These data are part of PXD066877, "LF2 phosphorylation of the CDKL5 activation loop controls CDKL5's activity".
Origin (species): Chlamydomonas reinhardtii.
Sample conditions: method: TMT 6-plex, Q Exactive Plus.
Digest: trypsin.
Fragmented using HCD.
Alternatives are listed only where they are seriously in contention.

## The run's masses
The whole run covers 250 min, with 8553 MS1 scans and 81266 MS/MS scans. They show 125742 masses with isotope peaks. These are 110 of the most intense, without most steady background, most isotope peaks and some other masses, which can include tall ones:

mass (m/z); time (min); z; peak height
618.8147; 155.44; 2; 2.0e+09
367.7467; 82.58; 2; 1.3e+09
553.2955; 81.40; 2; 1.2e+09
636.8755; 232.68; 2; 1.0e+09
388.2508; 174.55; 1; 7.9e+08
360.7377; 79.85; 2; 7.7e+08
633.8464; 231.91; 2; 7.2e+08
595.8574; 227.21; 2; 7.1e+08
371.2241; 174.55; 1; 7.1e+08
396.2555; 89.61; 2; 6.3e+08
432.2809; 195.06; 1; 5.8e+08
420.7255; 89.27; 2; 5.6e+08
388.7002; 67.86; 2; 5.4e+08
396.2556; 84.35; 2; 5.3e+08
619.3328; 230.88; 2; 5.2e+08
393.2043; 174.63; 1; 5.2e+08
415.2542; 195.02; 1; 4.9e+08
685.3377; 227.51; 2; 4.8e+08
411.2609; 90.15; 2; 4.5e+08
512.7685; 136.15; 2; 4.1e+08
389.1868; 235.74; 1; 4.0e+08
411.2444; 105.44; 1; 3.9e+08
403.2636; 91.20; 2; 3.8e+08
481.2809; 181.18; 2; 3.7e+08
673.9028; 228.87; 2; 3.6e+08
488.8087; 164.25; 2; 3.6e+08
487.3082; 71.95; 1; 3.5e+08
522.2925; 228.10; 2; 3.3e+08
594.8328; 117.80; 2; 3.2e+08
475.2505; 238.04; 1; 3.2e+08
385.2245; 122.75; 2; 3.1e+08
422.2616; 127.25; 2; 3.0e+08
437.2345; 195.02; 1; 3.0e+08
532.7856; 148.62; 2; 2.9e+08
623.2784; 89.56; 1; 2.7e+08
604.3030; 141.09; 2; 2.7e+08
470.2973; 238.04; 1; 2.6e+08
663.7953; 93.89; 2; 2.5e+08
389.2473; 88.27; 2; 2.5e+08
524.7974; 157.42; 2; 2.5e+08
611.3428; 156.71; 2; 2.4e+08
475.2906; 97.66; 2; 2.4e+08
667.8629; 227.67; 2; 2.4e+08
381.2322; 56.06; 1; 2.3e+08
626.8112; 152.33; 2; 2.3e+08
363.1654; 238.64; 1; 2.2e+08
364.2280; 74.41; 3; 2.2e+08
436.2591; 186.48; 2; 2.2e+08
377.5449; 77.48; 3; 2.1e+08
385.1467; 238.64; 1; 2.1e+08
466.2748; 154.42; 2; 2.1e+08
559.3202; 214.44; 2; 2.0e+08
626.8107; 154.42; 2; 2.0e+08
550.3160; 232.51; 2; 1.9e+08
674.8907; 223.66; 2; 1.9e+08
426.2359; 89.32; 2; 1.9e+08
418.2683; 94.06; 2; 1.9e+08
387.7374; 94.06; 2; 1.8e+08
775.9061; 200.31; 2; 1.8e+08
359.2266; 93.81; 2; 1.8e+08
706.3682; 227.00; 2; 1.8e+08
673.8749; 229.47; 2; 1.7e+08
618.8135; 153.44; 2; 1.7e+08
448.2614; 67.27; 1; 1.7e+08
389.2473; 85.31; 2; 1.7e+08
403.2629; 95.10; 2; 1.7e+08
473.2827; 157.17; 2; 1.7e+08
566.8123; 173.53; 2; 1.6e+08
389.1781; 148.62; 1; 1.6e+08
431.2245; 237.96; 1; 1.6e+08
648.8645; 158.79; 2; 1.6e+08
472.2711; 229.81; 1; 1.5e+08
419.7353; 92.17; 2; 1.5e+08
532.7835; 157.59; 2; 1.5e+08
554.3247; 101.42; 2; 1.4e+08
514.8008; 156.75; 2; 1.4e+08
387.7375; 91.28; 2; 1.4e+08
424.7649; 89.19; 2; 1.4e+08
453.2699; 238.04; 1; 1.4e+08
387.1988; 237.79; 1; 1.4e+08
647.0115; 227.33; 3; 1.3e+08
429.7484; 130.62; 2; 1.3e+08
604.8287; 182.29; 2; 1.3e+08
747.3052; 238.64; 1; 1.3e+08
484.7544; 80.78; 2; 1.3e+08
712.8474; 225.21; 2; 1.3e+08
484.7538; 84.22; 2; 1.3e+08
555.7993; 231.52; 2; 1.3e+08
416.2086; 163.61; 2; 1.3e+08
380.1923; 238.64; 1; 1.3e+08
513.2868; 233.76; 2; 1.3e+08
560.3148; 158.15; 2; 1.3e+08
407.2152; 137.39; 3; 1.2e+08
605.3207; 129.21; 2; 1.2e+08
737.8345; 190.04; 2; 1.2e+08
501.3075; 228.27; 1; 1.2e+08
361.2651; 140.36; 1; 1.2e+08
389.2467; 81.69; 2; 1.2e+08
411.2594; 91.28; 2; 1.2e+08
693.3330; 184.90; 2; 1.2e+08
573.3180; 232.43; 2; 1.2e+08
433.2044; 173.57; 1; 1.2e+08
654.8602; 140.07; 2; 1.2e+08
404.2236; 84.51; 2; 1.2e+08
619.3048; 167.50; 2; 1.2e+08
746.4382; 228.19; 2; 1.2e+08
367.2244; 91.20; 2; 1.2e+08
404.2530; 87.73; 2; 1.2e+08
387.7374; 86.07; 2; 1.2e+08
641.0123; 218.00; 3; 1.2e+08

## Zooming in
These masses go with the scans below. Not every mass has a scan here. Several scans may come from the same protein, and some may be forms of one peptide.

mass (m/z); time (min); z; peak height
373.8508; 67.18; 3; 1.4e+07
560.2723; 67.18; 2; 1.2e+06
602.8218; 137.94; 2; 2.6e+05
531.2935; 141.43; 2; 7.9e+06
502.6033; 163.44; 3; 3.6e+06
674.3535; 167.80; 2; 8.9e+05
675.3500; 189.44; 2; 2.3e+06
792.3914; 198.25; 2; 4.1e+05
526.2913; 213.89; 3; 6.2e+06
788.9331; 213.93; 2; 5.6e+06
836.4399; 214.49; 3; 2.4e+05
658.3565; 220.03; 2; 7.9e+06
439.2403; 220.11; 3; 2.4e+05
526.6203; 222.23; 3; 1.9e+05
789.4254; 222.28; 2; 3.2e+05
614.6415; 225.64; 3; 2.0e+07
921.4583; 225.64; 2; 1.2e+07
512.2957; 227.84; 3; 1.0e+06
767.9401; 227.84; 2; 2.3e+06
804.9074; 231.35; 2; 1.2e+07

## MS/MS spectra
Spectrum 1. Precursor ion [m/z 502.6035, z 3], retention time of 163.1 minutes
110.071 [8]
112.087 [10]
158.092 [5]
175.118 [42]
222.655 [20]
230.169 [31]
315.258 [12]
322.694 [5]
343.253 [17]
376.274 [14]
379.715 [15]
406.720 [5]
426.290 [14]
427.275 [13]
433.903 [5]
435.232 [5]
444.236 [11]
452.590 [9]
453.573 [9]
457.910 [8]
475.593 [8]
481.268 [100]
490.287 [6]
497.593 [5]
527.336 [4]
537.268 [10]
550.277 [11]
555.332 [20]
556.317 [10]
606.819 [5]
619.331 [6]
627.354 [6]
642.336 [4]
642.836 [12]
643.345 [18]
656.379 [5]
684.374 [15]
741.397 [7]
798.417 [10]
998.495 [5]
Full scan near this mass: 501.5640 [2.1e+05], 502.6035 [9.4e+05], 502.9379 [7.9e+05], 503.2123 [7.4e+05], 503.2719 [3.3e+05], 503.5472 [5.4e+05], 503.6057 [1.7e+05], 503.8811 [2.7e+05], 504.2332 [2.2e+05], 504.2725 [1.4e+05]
Possible sequences:
#1 (+229.16)-LM(+15.99)EENAELRR (99%)
Fragment annotation: 112.087: imm R-NH3, 158.092: y1-NH3+, 175.118: y1+, 222.655: y3++, 230.169: tag ion, 315.258: a1+, 322.694: y5++, 343.253: b1+, 379.715: y6++, 426.290: y3-H2O+, 427.275: y3-NH3+, 435.232: y7-H2O++, 444.236: y7++, 481.268: precursor-CH4SO+++, 490.287: b2+, 555.332: y4-H2O+, 556.317: y4-NH3+, 619.331: b3+, 627.354: y5-NH3+, 684.374: b4-CH4SO+, 741.397: y6-NH3+, 798.417: b5-CH4SO+, 998.495: y8-H2O+

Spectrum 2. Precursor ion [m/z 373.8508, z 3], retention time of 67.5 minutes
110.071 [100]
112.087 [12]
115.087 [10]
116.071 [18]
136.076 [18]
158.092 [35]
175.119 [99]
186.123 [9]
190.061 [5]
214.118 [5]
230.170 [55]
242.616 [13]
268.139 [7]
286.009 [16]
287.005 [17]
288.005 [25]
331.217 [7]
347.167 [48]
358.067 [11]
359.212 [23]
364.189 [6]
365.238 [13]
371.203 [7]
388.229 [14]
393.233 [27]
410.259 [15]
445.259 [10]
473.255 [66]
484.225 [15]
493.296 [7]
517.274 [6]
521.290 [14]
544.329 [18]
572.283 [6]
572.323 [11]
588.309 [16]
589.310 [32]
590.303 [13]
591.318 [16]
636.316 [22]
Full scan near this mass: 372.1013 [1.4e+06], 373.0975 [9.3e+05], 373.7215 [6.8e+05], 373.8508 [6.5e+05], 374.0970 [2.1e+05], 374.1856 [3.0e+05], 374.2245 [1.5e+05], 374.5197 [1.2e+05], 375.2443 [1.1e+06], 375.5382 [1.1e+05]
Possible sequences:
#1 (+229.16)-YQDHGDR (98%)
Fragment annotation: 110.071: imm H, 112.087: imm R-NH3, 136.076: imm Y, 158.092: y1-NH3+, 175.119: y1+, 230.170: tag ion, 242.616: y4++, 347.167: y3+, 365.238: a1+, 393.233: b1+, 484.225: y4+, 493.296: a2+, 521.290: b2+, 636.316: b3+

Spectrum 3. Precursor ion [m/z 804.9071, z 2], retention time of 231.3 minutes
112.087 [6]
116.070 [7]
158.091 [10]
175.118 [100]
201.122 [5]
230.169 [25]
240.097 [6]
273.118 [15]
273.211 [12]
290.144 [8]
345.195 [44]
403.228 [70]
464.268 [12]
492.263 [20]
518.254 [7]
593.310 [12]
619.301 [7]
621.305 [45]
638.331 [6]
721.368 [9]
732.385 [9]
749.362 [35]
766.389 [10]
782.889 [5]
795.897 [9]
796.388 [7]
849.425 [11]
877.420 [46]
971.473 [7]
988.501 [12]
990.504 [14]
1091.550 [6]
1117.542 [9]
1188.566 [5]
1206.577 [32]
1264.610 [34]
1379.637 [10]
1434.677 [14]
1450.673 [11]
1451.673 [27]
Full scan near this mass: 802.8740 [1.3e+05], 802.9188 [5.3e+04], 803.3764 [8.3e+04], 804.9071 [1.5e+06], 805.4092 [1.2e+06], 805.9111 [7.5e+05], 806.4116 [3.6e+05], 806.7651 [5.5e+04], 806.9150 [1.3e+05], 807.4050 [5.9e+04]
Possible sequences:
#1 (+229.16)-DFEQQLTDIDR (99%)
Fragment annotation: 112.087: imm R-NH3, 158.091: y1-NH3+, 175.118: y1+, 230.169: tag ion, 273.118: y2-NH3+, 290.144: y2+, 345.195: b1+, 403.228: y3+, 464.268: a2+, 492.263: b2+, 518.254: y4+, 593.310: a3+, 619.301: y5+, 621.305: b3+, 721.368: a4+, 732.385: y6+, 749.362: b4+, 795.897: precursor-H2O++, 796.388: precursor-NH3++, 849.425: a5+, 877.420: b5+, 971.473: y8-NH3+, 988.501: y8+, 990.504: b6+, 1091.550: b7+, 1117.542: y9+, 1188.566: b8-H2O+, 1206.577: b8+, 1264.610: y10+, 1434.677: b10+

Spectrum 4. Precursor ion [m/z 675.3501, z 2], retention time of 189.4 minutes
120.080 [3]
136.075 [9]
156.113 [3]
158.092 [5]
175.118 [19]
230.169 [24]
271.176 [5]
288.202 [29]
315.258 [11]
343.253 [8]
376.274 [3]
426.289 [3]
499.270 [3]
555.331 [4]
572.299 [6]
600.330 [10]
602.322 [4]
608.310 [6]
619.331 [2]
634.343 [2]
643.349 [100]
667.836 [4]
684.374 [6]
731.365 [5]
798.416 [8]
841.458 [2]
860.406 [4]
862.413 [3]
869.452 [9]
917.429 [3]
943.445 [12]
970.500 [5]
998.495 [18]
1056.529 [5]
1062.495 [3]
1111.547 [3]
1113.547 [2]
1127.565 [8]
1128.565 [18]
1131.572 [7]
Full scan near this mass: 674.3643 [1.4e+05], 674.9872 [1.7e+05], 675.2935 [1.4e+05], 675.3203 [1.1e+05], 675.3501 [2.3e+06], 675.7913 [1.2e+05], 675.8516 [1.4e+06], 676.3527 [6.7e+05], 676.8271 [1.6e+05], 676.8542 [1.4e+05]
Against scan 1, the neutral mass is about 156.10 Da lighter. Shared peaks include scan 1's b1+, b3+ and y1+.
Possible sequences:
#1 (+229.16)-LM(+15.99)EENAELR (99%)
Fragment annotation: 158.092: y1-NH3+, 175.118: y1+, 230.169: tag ion, 271.176: y2-NH3+, 288.202: y2+, 315.258: a1+, 343.253: b1+, 426.289: b2-CH4SO+, 555.331: b3-CH4SO+, 602.322: y5+, 619.331: b3+, 643.349: precursor-CH4SO++, 684.374: b4-CH4SO+, 731.365: y6+, 798.416: b5-CH4SO+, 860.406: y7+, 862.413: b5+, 869.452: b6-CH4SO+, 943.445: y8-CH4SO+, 998.495: b7-CH4SO+, 1062.495: b7+

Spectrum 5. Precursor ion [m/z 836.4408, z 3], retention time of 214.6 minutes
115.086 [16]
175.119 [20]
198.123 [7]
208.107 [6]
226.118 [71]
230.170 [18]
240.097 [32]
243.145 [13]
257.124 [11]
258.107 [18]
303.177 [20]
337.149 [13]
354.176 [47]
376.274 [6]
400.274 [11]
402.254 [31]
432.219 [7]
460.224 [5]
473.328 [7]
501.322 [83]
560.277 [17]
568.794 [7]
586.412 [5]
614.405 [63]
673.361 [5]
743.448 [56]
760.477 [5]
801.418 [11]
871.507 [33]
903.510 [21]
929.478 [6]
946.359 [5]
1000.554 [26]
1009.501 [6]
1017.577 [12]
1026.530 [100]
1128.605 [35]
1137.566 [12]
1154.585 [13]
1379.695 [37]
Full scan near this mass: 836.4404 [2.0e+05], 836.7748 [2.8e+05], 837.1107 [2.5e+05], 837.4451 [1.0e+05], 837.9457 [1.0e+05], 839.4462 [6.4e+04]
Possible sequences:
#1 (+229.16)-TAVIEQEQPQQPQQLQEQR (99%)
Fragment annotation: 175.119: y1+, 198.123: int(QP-CO), 226.118: int(QP), 230.170: tag ion, 240.097: int(EQ-H2O), 257.124: int(QQ), 258.107: int(EQ), 303.177: y2+, 354.176: int(QPQ), 402.254: b2+, 432.219: y3+, 473.328: a3+, 501.322: b3+, 560.277: y4+, 568.794: y9-H2O++, 586.412: a4+, 614.405: b4+, 673.361: y5+, 743.448: b5+, 801.418: y6+, 871.507: b6+, 929.478: y7+, 1000.554: b7+, 1009.501: y8-NH3+, 1026.530: y8+, 1128.605: b8+, 1137.566: y9-NH3+, 1154.585: y9+, 1379.695: y11+

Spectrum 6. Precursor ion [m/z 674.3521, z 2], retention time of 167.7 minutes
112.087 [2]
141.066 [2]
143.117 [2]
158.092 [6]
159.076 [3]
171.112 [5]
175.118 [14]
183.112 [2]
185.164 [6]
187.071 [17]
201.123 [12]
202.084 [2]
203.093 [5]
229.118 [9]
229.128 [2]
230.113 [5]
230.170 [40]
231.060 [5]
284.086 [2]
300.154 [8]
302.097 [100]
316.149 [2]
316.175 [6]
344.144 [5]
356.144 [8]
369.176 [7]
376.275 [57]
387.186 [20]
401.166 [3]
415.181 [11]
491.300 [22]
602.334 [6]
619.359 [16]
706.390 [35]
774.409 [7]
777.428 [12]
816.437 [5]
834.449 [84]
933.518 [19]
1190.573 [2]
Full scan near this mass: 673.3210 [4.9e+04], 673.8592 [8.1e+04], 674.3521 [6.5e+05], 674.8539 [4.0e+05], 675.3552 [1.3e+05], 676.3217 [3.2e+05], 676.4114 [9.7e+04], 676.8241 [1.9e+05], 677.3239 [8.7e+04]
Possible sequences:
#1 ADDLVGASQDK(+229.16) (99%)
Fragment annotation: 159.076: a2+, 187.071: b2+, 201.123: int(DL-CO), 229.118: int(DL), 230.170: tag ion, 231.060: int(DD), 284.086: b3-H2O+, 302.097: b3+, 344.144: int(DDL), 376.275: y1+, 387.186: a4+, 415.181: b4+, 491.300: y2+, 602.334: y3-NH3+, 619.359: y3+, 706.390: y4+, 777.428: y5+, 816.437: y6-H2O+, 834.449: y6+, 933.518: y7+

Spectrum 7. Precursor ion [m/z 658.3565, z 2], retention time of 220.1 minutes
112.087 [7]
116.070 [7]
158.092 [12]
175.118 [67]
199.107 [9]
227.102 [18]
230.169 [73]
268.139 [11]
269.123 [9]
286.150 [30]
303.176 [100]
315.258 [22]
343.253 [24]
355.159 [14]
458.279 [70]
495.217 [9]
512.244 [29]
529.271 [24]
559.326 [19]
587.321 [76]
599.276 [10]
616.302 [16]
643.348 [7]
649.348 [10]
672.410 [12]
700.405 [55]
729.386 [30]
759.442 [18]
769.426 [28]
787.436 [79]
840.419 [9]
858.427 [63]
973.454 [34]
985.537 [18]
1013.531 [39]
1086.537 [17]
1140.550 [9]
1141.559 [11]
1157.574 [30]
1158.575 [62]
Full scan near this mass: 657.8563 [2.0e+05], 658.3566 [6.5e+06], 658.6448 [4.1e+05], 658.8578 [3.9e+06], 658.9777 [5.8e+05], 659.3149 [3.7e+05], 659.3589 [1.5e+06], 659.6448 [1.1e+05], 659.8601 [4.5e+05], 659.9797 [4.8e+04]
Possible sequences:
#1 (+229.16)-LDELSPEQR (99%)
Fragment annotation: 112.087: imm R-NH3, 158.092: y1-NH3+, 175.118: y1+, 199.107: int(PE-CO), 227.102: int(PE), 230.169: tag ion, 286.150: y2-NH3+, 303.176: y2+, 315.258: a1+, 343.253: b1+, 355.159: int(PEQ), 458.279: b2+, 512.244: y4-NH3+, 529.271: y4+, 559.326: a3+, 587.321: b3+, 599.276: y5-NH3+, 616.302: y5+, 649.348: precursor-H2O++, 672.410: a4+, 700.405: b4+, 729.386: y6+, 759.442: a5+, 769.426: b5-H2O+, 787.436: b5+, 840.419: y7-H2O+, 858.427: y7+, 973.454: y8+, 985.537: a7+, 1013.531: b7+

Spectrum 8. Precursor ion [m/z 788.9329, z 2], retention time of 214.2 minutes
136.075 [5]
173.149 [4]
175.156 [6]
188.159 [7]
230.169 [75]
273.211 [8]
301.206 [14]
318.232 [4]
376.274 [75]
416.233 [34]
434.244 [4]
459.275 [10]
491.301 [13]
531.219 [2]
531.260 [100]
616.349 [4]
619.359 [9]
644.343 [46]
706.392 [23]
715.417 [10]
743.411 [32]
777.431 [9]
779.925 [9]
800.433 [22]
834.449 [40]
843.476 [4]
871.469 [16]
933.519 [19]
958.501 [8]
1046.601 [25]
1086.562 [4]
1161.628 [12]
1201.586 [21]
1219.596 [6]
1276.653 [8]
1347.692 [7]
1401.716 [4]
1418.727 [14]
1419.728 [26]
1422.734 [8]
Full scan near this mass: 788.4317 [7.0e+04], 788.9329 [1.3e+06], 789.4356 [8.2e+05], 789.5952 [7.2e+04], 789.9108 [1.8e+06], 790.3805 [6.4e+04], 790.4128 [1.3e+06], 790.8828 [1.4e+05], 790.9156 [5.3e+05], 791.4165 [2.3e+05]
Against scan 6, this peptide measures about 229.16 Da heavier. Shared peaks include that scan's y1+, y2+, y3+, y4+, y5+, y6+ and y7+. Moved by the same mass: that scan's b2+ to 416.233, b3+ to 531.260, b4+ to 644.343.
Possible sequences:
#1 (+229.16)-ADDLVGASQDK(+229.16) (99%)
Fragment annotation: 230.169: tag ion, 273.211: a1+, 301.206: b1+, 376.274: y1+, 416.233: b2+, 491.301: y2+, 531.260: b3+, 616.349: a4+, 619.359: y3+, 644.343: b4+, 706.392: y4+, 715.417: a5+, 743.411: b5+, 777.431: y5+, 779.925: precursor-H2O++, 800.433: b6+, 834.449: y6+, 843.476: a7+, 871.469: b7+, 933.519: y7+, 958.501: b8+, 1046.601: y8+, 1086.562: b9+, 1161.628: y9+, 1201.586: b10+, 1276.653: y10+

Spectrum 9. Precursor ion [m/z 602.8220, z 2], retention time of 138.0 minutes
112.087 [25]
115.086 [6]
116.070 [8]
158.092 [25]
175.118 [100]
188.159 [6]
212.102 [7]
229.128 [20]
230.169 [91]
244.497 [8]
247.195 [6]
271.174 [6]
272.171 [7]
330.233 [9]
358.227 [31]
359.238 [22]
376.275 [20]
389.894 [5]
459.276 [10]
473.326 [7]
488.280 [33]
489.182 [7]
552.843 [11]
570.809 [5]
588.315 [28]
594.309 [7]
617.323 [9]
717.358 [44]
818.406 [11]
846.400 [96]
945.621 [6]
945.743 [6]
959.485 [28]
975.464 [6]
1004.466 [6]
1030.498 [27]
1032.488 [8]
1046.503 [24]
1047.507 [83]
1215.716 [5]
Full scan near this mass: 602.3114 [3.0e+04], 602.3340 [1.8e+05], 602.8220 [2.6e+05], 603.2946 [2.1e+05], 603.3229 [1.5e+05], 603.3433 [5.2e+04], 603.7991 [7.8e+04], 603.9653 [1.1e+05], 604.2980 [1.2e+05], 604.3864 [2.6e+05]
Possible sequences:
#1 (+229.16)-QTEEELAR (99%)
Fragment annotation: 112.087: imm R-NH3, 158.092: y1-NH3+, 175.118: y1+, 229.128: y2-NH3+, 230.169: tag ion, 330.233: a1+, 358.227: b1+, 359.238: y3+, 459.276: b2+, 488.280: y4+, 489.182: int(TEEE), 588.315: b3+, 594.309: precursor-NH3++, 617.323: y5+, 717.358: b4+, 818.406: a5+, 846.400: b5+, 959.485: b6+

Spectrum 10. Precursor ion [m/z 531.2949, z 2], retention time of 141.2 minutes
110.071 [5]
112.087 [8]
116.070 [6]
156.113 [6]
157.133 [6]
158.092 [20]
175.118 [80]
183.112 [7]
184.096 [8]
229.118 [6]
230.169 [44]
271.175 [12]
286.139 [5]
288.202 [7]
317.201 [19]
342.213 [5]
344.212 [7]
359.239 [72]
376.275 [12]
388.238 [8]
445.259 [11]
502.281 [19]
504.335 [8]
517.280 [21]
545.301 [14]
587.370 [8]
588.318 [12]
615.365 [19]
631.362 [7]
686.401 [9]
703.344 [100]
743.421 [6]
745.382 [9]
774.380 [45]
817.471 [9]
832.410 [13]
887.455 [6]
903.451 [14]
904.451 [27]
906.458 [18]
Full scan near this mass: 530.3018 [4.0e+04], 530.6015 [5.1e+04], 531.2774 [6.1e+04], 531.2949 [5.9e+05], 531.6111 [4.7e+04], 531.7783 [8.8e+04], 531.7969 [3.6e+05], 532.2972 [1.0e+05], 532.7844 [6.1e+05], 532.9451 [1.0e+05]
Possible sequences:
#1 (+229.16)-SAEADALR (99%)
Fragment annotation: 112.087: imm R-NH3, 158.092: y1-NH3+, 175.118: y1+, 230.169: tag ion, 271.175: y2-NH3+, 288.202: y2+, 317.201: b1+, 342.213: y3-NH3+, 359.239: y3+, 388.238: b2+, 517.280: b3+, 545.301: y5+, 588.318: b4+, 703.344: b5+, 745.382: y7+, 774.380: b6+

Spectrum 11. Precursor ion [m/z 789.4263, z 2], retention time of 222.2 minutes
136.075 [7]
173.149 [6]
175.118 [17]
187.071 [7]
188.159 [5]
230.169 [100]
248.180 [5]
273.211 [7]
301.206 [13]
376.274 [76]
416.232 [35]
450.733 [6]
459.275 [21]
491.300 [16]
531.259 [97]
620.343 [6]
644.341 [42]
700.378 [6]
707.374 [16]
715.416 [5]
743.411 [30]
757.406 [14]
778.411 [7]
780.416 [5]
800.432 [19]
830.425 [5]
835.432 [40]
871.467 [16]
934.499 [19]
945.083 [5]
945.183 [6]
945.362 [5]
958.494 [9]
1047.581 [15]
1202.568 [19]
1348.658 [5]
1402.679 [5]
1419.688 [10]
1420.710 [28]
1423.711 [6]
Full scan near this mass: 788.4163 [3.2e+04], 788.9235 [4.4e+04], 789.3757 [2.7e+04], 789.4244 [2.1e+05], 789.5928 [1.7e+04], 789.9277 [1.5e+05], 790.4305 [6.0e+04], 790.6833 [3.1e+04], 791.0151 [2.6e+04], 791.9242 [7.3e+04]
Relative to scan 8, the neutral mass is about 0.99 Da heavier. The peaks in common include that scan's b3+, b4+, b5+, b6+, b7+, b8+, y1+ and y2+. Moved by the same mass: that scan's b10+ to 1202.568, y3+ to 620.343, y4+ to 707.374, y5+ to 778.411, y6+ to 835.432.
Possible sequences:
#1 (+229.16)-ADDLVGASQ(+0.98)DK(+229.16) (99%)
Fragment annotation: 230.169: tag ion, 273.211: a1+, 301.206: b1+, 376.274: y1+, 416.232: b2+, 491.300: y2+, 531.259: b3+, 620.343: y3+, 644.341: b4+, 707.374: y4+, 715.416: a5+, 743.411: b5+, 778.411: y5+, 780.416: precursor-H2O++, 800.432: b6+, 835.432: y6+, 871.467: b7+, 934.499: y7+, 958.494: b8+, 1047.581: y8+, 1202.568: b10+

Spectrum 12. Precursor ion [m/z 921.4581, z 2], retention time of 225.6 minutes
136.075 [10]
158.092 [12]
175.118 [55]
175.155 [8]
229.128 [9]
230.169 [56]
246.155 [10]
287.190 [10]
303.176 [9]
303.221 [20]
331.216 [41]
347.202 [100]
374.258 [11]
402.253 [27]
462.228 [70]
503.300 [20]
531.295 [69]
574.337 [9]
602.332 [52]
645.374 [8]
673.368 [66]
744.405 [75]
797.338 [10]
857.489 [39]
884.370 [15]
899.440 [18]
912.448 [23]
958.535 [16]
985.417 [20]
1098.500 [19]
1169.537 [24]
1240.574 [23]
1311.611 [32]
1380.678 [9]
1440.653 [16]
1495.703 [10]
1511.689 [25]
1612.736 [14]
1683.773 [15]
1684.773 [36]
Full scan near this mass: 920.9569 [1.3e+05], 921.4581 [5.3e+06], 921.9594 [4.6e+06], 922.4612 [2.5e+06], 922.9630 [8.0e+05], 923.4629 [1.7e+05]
Possible sequences:
#1 (+229.16)-TAEAAALTSGYDDTAR (99%)
Fragment annotation: 136.075: imm Y, 158.092: y1-NH3+, 175.118: y1+, 229.128: y2-NH3+, 230.169: tag ion, 246.155: y2+, 303.221: a1+, 331.216: b1+, 347.202: y3+, 374.258: a2+, 402.253: b2+, 462.228: y4+, 503.300: a3+, 531.295: b3+, 574.337: a4+, 602.332: b4+, 645.374: a5+, 673.368: b5+, 744.405: b6+, 797.338: y7+, 857.489: b7+, 884.370: y8+, 912.448: precursor-H2O++, 958.535: b8+, 985.417: y9+, 1098.500: y10+, 1169.537: y11+, 1240.574: y12+, 1311.611: y13+, 1380.678: b12+, 1440.653: y14+, 1495.703: b13+, 1511.689: y15+

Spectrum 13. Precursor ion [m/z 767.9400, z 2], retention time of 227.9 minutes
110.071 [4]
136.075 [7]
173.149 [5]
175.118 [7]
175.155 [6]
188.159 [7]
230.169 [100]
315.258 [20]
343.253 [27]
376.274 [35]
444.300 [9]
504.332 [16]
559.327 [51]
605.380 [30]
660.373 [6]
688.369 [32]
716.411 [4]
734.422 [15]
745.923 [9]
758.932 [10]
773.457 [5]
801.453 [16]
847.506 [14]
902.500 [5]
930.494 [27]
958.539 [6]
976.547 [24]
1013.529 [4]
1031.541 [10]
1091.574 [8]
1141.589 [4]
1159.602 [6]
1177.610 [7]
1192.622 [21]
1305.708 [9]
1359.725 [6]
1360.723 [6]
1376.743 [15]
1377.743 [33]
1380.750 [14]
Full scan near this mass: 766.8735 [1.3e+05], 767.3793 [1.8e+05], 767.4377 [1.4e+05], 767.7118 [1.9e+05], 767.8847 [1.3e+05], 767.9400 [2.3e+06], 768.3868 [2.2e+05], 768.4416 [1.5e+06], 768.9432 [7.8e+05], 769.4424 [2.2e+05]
Possible sequences:
#1 (+229.16)-LTDELETQK(+229.16) (99%)
Fragment annotation: 230.169: tag ion, 315.258: a1+, 343.253: b1+, 376.274: y1+, 444.300: b2+, 504.332: y2+, 559.327: b3+, 605.380: y3+, 660.373: a4+, 688.369: b4+, 716.411: y4-H2O+, 734.422: y4+, 758.932: precursor-H2O++, 773.457: a5+, 801.453: b5+, 847.506: y5+, 902.500: a6+, 930.494: b6+, 958.539: y6-H2O+, 976.547: y6+, 1013.529: b7-H2O+, 1031.541: b7+, 1091.574: y7+, 1141.589: b8-H2O+, 1159.602: b8+, 1192.622: y8+

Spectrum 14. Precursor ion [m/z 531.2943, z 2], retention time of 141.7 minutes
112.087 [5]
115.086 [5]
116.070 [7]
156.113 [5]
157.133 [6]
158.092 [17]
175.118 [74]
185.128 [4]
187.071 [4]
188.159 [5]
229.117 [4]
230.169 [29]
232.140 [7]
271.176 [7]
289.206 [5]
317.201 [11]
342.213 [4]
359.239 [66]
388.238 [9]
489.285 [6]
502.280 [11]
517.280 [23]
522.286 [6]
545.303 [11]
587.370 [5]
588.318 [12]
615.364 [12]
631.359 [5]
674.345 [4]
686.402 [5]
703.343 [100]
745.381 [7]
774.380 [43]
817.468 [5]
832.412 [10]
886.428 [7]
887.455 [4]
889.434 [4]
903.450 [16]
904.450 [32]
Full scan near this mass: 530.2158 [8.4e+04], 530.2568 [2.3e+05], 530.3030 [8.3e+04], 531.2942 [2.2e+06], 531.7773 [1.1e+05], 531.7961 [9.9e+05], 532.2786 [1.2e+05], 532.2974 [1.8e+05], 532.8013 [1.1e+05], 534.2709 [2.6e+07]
The same precursor as scan 10. The peaks in common include scan 10's b3+, b4+, b5+, b6+, y1+, y3+, y5+ and y7+.
Possible sequences:
#1 (+229.16)-SAEADALR (99%)
Fragment annotation: 112.087: imm R-NH3, 157.133: int(AL-CO), 158.092: y1-NH3+, 175.118: y1+, 185.128: int(AL), 187.071: int(AD), 230.169: tag ion, 271.176: y2-NH3+, 289.206: a1+, 317.201: b1+, 342.213: y3-NH3+, 359.239: y3+, 388.238: b2+, 489.285: a3+, 517.280: b3+, 522.286: precursor-H2O++, 545.303: y5+, 588.318: b4+, 674.345: y6+, 703.343: b5+, 745.381: y7+, 774.380: b6+

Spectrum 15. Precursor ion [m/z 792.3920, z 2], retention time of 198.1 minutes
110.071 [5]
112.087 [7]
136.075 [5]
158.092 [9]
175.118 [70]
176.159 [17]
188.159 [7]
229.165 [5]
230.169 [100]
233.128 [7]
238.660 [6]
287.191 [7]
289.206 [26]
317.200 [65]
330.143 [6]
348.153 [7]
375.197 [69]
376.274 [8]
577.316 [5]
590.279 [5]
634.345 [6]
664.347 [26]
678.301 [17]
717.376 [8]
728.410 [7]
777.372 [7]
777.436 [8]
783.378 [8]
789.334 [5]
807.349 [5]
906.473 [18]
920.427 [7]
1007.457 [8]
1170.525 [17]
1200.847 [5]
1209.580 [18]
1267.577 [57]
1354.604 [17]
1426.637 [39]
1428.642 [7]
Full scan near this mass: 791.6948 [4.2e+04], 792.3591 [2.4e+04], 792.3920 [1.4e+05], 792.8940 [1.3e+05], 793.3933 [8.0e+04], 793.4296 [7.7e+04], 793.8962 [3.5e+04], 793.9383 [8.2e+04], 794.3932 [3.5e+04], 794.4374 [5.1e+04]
Possible sequences:
#1 (+229.16)-SPYSIETSDAER (99%)
Fragment annotation: 112.087: imm R-NH3, 136.075: imm Y, 158.092: y1-NH3+, 175.118: y1+, 230.169: tag ion, 289.206: a1+, 317.200: b1+, 330.143: int(PYS-H2O), 348.153: int(PYS), 375.197: y3+, 577.316: b3+, 590.279: int(PYSIE), 664.347: b4+, 678.301: y6+, 777.436: b5+, 783.378: precursor-H2O++, 789.334: y7-H2O+, 807.349: y7+, 906.473: b6+, 920.427: y8+, 1007.457: y9+, 1170.525: y10+, 1209.580: b9+, 1267.577: y11+

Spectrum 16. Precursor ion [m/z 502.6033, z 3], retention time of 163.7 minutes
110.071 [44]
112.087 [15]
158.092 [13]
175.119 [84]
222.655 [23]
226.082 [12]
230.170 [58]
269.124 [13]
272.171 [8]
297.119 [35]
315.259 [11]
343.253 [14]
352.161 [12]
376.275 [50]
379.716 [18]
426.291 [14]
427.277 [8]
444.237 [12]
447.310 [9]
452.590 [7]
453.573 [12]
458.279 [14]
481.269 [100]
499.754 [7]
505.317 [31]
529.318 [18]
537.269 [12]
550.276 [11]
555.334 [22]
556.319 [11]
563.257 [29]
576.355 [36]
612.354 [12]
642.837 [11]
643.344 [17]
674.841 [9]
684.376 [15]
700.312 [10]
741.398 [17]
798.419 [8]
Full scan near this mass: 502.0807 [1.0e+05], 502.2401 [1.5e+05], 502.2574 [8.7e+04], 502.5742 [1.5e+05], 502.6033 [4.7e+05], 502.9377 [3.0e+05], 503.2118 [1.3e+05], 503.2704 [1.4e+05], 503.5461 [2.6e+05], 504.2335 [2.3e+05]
The same precursor as scan 1. Shared peaks include scan 1's b1+, y1+, y3++, y6++ and y7++.
Possible sequences:
#1 (+229.16)-LM(+15.99)EENAELRR (99%)
Fragment annotation: 112.087: imm R-NH3, 158.092: y1-NH3+, 175.119: y1+, 222.655: y3++, 230.170: tag ion, 315.259: a1+, 343.253: b1+, 379.716: y6++, 426.291: y3-H2O+, 427.277: y3-NH3+, 444.237: y7++, 481.269: precursor-CH4SO+++, 499.754: y8-H2O++, 555.334: y4-H2O+, 556.319: y4-NH3+, 684.376: b4-CH4SO+, 741.398: y6-NH3+, 798.419: b5-CH4SO+

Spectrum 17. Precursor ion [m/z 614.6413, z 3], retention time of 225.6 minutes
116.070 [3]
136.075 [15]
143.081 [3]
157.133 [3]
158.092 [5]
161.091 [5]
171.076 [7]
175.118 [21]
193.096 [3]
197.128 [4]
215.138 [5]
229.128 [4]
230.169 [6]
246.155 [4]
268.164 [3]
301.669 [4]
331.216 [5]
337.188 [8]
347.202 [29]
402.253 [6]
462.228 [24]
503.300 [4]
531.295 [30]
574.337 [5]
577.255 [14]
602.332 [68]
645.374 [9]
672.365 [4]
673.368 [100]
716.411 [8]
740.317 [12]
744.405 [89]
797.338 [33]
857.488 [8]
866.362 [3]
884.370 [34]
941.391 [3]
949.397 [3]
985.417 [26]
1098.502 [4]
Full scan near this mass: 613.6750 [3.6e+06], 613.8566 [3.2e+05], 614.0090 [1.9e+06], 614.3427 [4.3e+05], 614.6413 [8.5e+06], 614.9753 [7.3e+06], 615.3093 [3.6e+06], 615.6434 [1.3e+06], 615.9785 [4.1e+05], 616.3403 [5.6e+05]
The same neutral mass as scan 12, in a different charge state and at about the same time. Recurring here: that scan's y1+, y2+, y3+, y4+, y7+, y8+, y9+ and y10+.
Possible sequences:
#1 (+229.16)-TAEAAALTSGYDDTAR (99%)
Fragment annotation: 136.075: imm Y, 143.081: int(AA), 158.092: y1-NH3+, 175.118: y1+, 197.128: int(LT-H2O), 215.138: int(LT), 229.128: y2-NH3+, 230.169: tag ion, 246.155: y2+, 331.216: b1+, 347.202: y3+, 402.253: b2+, 462.228: y4+, 503.300: a3+, 531.295: b3+, 574.337: a4+, 577.255: y5+, 602.332: b4+, 645.374: a5+, 673.368: b5+, 716.411: a6+, 740.317: y6+, 744.405: b6+, 797.338: y7+, 857.488: b7+, 866.362: y8-H2O+, 884.370: y8+, 985.417: y9+, 1098.502: y10+

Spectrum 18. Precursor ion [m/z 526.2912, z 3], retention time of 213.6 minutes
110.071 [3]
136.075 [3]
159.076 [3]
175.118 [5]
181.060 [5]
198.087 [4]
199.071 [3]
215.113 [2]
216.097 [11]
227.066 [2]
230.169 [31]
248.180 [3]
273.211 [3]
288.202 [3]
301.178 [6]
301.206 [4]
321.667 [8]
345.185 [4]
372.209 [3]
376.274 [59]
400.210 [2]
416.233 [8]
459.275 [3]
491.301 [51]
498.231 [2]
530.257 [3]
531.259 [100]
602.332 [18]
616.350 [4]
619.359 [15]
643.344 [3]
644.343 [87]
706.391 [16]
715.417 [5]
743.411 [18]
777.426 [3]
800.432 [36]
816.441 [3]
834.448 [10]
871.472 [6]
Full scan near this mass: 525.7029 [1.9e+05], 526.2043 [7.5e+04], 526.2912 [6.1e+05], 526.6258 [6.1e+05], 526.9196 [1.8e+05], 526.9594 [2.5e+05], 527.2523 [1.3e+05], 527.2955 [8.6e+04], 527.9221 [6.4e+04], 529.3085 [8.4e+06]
Same neutral mass as scan 8, at another charge. The peaks in common include scan 8's b6+, b7+, y1+, y2+, y3+, y4+, y5+ and y6+.
Possible sequences:
#1 (+229.16)-ADDLVGASQDK(+229.16) (99%)
Fragment annotation: 159.076: int(AS), 198.087: int(SQ-H2O), 216.097: int(SQ), 230.169: tag ion, 273.211: a1+, 301.178: y3-H2O++, 301.206: b1+, 345.185: y4-NH3++, 376.274: y1+, 416.233: b2+, 491.301: y2+, 531.259: b3+, 602.332: y3-NH3+, 616.350: a4+, 619.359: y3+, 644.343: b4+, 706.391: y4+, 715.417: a5+, 743.411: b5+, 777.426: y5+, 800.432: b6+, 816.441: y6-H2O+, 834.448: y6+, 871.472: b7+

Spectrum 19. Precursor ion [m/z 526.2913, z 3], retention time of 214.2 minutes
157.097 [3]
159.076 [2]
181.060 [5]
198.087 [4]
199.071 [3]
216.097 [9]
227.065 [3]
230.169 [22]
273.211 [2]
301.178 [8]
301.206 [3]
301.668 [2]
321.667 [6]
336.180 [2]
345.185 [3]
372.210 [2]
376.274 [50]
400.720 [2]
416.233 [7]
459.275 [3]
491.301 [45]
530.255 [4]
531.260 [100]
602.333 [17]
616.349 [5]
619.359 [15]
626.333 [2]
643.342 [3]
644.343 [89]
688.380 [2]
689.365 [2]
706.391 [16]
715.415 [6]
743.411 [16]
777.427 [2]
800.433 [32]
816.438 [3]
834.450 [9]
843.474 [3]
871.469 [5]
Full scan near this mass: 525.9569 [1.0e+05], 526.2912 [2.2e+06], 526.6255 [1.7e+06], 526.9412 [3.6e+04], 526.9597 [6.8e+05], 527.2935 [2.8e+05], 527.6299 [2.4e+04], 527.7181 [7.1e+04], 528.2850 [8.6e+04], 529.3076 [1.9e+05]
Same precursor as scan 18. The peaks in common include scan 18's b6+, b7+, y1+, y2+, y3+, y4+, y5+ and y6+.
Possible sequences:
#1 (+229.16)-ADDLVGASQDK(+229.16) (99%)
Fragment annotation: 157.097: int(VG), 159.076: int(AS), 198.087: int(SQ-H2O), 216.097: int(SQ), 230.169: tag ion, 273.211: a1+, 301.178: y3-H2O++, 301.206: b1+, 301.668: y3-NH3++, 345.185: y4-NH3++, 376.274: y1+, 416.233: b2+, 491.301: y2+, 531.260: b3+, 602.333: y3-NH3+, 616.349: a4+, 619.359: y3+, 626.333: b4-H2O+, 644.343: b4+, 688.380: y4-H2O+, 689.365: y4-NH3+, 706.391: y4+, 715.415: a5+, 743.411: b5+, 777.427: y5+, 800.433: b6+, 816.438: y6-H2O+, 834.450: y6+, 843.474: a7+, 871.469: b7+

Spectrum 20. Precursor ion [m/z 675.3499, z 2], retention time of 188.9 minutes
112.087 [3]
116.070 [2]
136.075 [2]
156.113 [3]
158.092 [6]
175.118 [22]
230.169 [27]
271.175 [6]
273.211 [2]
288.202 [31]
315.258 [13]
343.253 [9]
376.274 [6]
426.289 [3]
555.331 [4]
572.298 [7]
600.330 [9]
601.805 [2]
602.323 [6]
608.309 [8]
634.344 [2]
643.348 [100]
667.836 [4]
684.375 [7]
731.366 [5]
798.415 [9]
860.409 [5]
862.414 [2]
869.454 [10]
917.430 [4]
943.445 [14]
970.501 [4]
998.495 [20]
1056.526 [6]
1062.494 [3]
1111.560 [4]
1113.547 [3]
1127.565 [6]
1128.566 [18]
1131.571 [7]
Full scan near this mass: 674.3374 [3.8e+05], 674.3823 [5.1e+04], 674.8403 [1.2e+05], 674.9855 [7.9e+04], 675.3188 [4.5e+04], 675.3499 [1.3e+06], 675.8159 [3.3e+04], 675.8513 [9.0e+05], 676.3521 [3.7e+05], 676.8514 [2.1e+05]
Same precursor as scan 4. Shared peaks include that scan's b1+, b5+, b7+, y1+, y2+, y5+, y6+ and y7+.
Possible sequences:
#1 (+229.16)-LM(+15.99)EENAELR (99%)
Fragment annotation: 112.087: imm R-NH3, 158.092: y1-NH3+, 175.118: y1+, 230.169: tag ion, 271.175: y2-NH3+, 288.202: y2+, 315.258: a1+, 343.253: b1+, 426.289: b2-CH4SO+, 555.331: b3-CH4SO+, 602.323: y5+, 643.348: precursor-CH4SO++, 684.375: b4-CH4SO+, 731.366: y6+, 798.415: b5-CH4SO+, 860.409: y7+, 862.414: b5+, 869.454: b6-CH4SO+, 943.445: y8-CH4SO+, 998.495: b7-CH4SO+, 1062.494: b7+

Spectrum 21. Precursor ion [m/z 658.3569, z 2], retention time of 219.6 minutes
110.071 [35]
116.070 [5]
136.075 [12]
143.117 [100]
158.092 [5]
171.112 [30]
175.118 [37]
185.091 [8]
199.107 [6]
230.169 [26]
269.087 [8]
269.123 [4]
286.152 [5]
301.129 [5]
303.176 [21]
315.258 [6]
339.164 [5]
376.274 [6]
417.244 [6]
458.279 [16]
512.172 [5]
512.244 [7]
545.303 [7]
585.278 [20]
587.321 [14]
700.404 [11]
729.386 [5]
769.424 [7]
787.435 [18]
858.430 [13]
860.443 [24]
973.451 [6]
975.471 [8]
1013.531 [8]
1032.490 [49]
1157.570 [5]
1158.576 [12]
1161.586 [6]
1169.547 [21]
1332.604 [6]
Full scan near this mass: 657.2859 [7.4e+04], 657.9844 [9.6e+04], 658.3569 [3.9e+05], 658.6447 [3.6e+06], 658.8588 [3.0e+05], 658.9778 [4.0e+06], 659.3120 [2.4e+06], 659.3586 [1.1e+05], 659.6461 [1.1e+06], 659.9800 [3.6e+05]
Same precursor as scan 7. Shared peaks include that scan's b4+, b5+, b7+, y1+, y2+, y6+, y7+ and y8+.
Possible sequences:
#1 (+229.16)-LDELSPEQR (99%)
Fragment annotation: 158.092: y1-NH3+, 175.118: y1+, 230.169: tag ion, 286.152: y2-NH3+, 303.176: y2+, 315.258: a1+, 458.279: b2+, 512.244: y4-NH3+, 587.321: b3+, 700.404: b4+, 729.386: y6+, 769.424: b5-H2O+, 787.435: b5+, 858.430: y7+, 973.451: y8+, 1013.531: b7+

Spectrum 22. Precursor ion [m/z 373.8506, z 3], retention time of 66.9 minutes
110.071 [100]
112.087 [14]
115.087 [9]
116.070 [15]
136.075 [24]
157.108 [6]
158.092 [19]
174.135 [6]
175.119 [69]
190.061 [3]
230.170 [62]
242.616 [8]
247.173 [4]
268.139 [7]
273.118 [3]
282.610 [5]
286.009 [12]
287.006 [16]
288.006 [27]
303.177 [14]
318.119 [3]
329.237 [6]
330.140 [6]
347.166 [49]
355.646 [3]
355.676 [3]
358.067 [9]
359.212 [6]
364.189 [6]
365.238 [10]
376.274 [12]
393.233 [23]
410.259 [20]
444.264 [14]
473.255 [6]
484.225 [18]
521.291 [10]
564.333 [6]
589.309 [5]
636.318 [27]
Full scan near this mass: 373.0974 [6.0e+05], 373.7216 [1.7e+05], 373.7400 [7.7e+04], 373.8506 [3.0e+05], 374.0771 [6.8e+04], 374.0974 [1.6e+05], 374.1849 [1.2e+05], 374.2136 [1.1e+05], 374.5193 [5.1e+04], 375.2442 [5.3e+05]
Same precursor as scan 2. The peaks in common include scan 2's b1+, b2+, b3+, y1+, y3+, y4+ and y4++.
Possible sequences:
#1 (+229.16)-YQDHGDR (99%)
Fragment annotation: 110.071: imm H, 112.087: imm R-NH3, 136.075: imm Y, 157.108: y1-H2O+, 158.092: y1-NH3+, 175.119: y1+, 230.170: tag ion, 242.616: y4++, 273.118: y2-NH3+, 330.140: y3-NH3+, 347.166: y3+, 355.646: y6-NH3++, 365.238: a1+, 393.233: b1+, 484.225: y4+, 521.291: b2+, 636.318: b3+

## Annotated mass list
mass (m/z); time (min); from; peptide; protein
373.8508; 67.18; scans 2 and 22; (+229.16)-YQDHGDR; CFAP157
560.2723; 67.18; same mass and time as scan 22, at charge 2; (+229.16)-YQDHGDR; CFAP157
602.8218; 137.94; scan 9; (+229.16)-QTEEELAR; CFAP157
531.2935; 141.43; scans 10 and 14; (+229.16)-SAEADALR; CFAP157
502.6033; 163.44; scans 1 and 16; (+229.16)-LM(+15.99)EENAELRR; CFAP157
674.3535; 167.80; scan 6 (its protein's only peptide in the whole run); ADDLVGASQDK(+229.16); TRXH (rests on one peptide)
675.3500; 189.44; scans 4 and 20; (+229.16)-LM(+15.99)EENAELR; CFAP157
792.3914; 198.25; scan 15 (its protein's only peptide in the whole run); (+229.16)-SPYSIETSDAER; COP9 signalosome complex subunit 6 (Q2MJW1) (rests on one peptide)
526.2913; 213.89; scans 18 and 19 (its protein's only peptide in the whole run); (+229.16)-ADDLVGASQDK(+229.16); TRXH (rests on one peptide)
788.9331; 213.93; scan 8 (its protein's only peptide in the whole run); (+229.16)-ADDLVGASQDK(+229.16); TRXH (rests on one peptide)
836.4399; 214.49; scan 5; (+229.16)-TAVIEQEQPQQPQQLQEQR; aminodeoxychorismate synthase (A0A2K3DXS3)
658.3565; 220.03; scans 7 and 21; (+229.16)-LDELSPEQR; CFAP157
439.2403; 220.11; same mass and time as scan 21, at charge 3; (+229.16)-LDELSPEQR; CFAP157
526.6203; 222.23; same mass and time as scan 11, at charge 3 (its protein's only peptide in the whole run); (+229.16)-ADDLVGASQ(+0.98)DK(+229.16); TRXH (rests on one peptide)
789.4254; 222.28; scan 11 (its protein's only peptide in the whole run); (+229.16)-ADDLVGASQ(+0.98)DK(+229.16); TRXH (rests on one peptide)
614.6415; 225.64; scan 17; (+229.16)-TAEAAALTSGYDDTAR; CFAP157
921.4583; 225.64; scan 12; (+229.16)-TAEAAALTSGYDDTAR; CFAP157
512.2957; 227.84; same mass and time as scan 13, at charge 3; (+229.16)-LTDELETQK(+229.16); CFAP157
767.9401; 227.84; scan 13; (+229.16)-LTDELETQK(+229.16); CFAP157
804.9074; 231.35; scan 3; (+229.16)-DFEQQLTDIDR; CFAP157

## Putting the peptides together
- Scans 1, 2, 3, 4, 7, 9, 10, 12, 13, 14, 16, 17, 20, 21 and 22: 9 peptides of Cilia- and flagella-associated protein 157 (CFAP157, A8JID5). These scans cover residues 619-625, 633-641, 732-742, 809-818, 825-832, 887-894, 901-916 and 986-994 of its 1206 residues.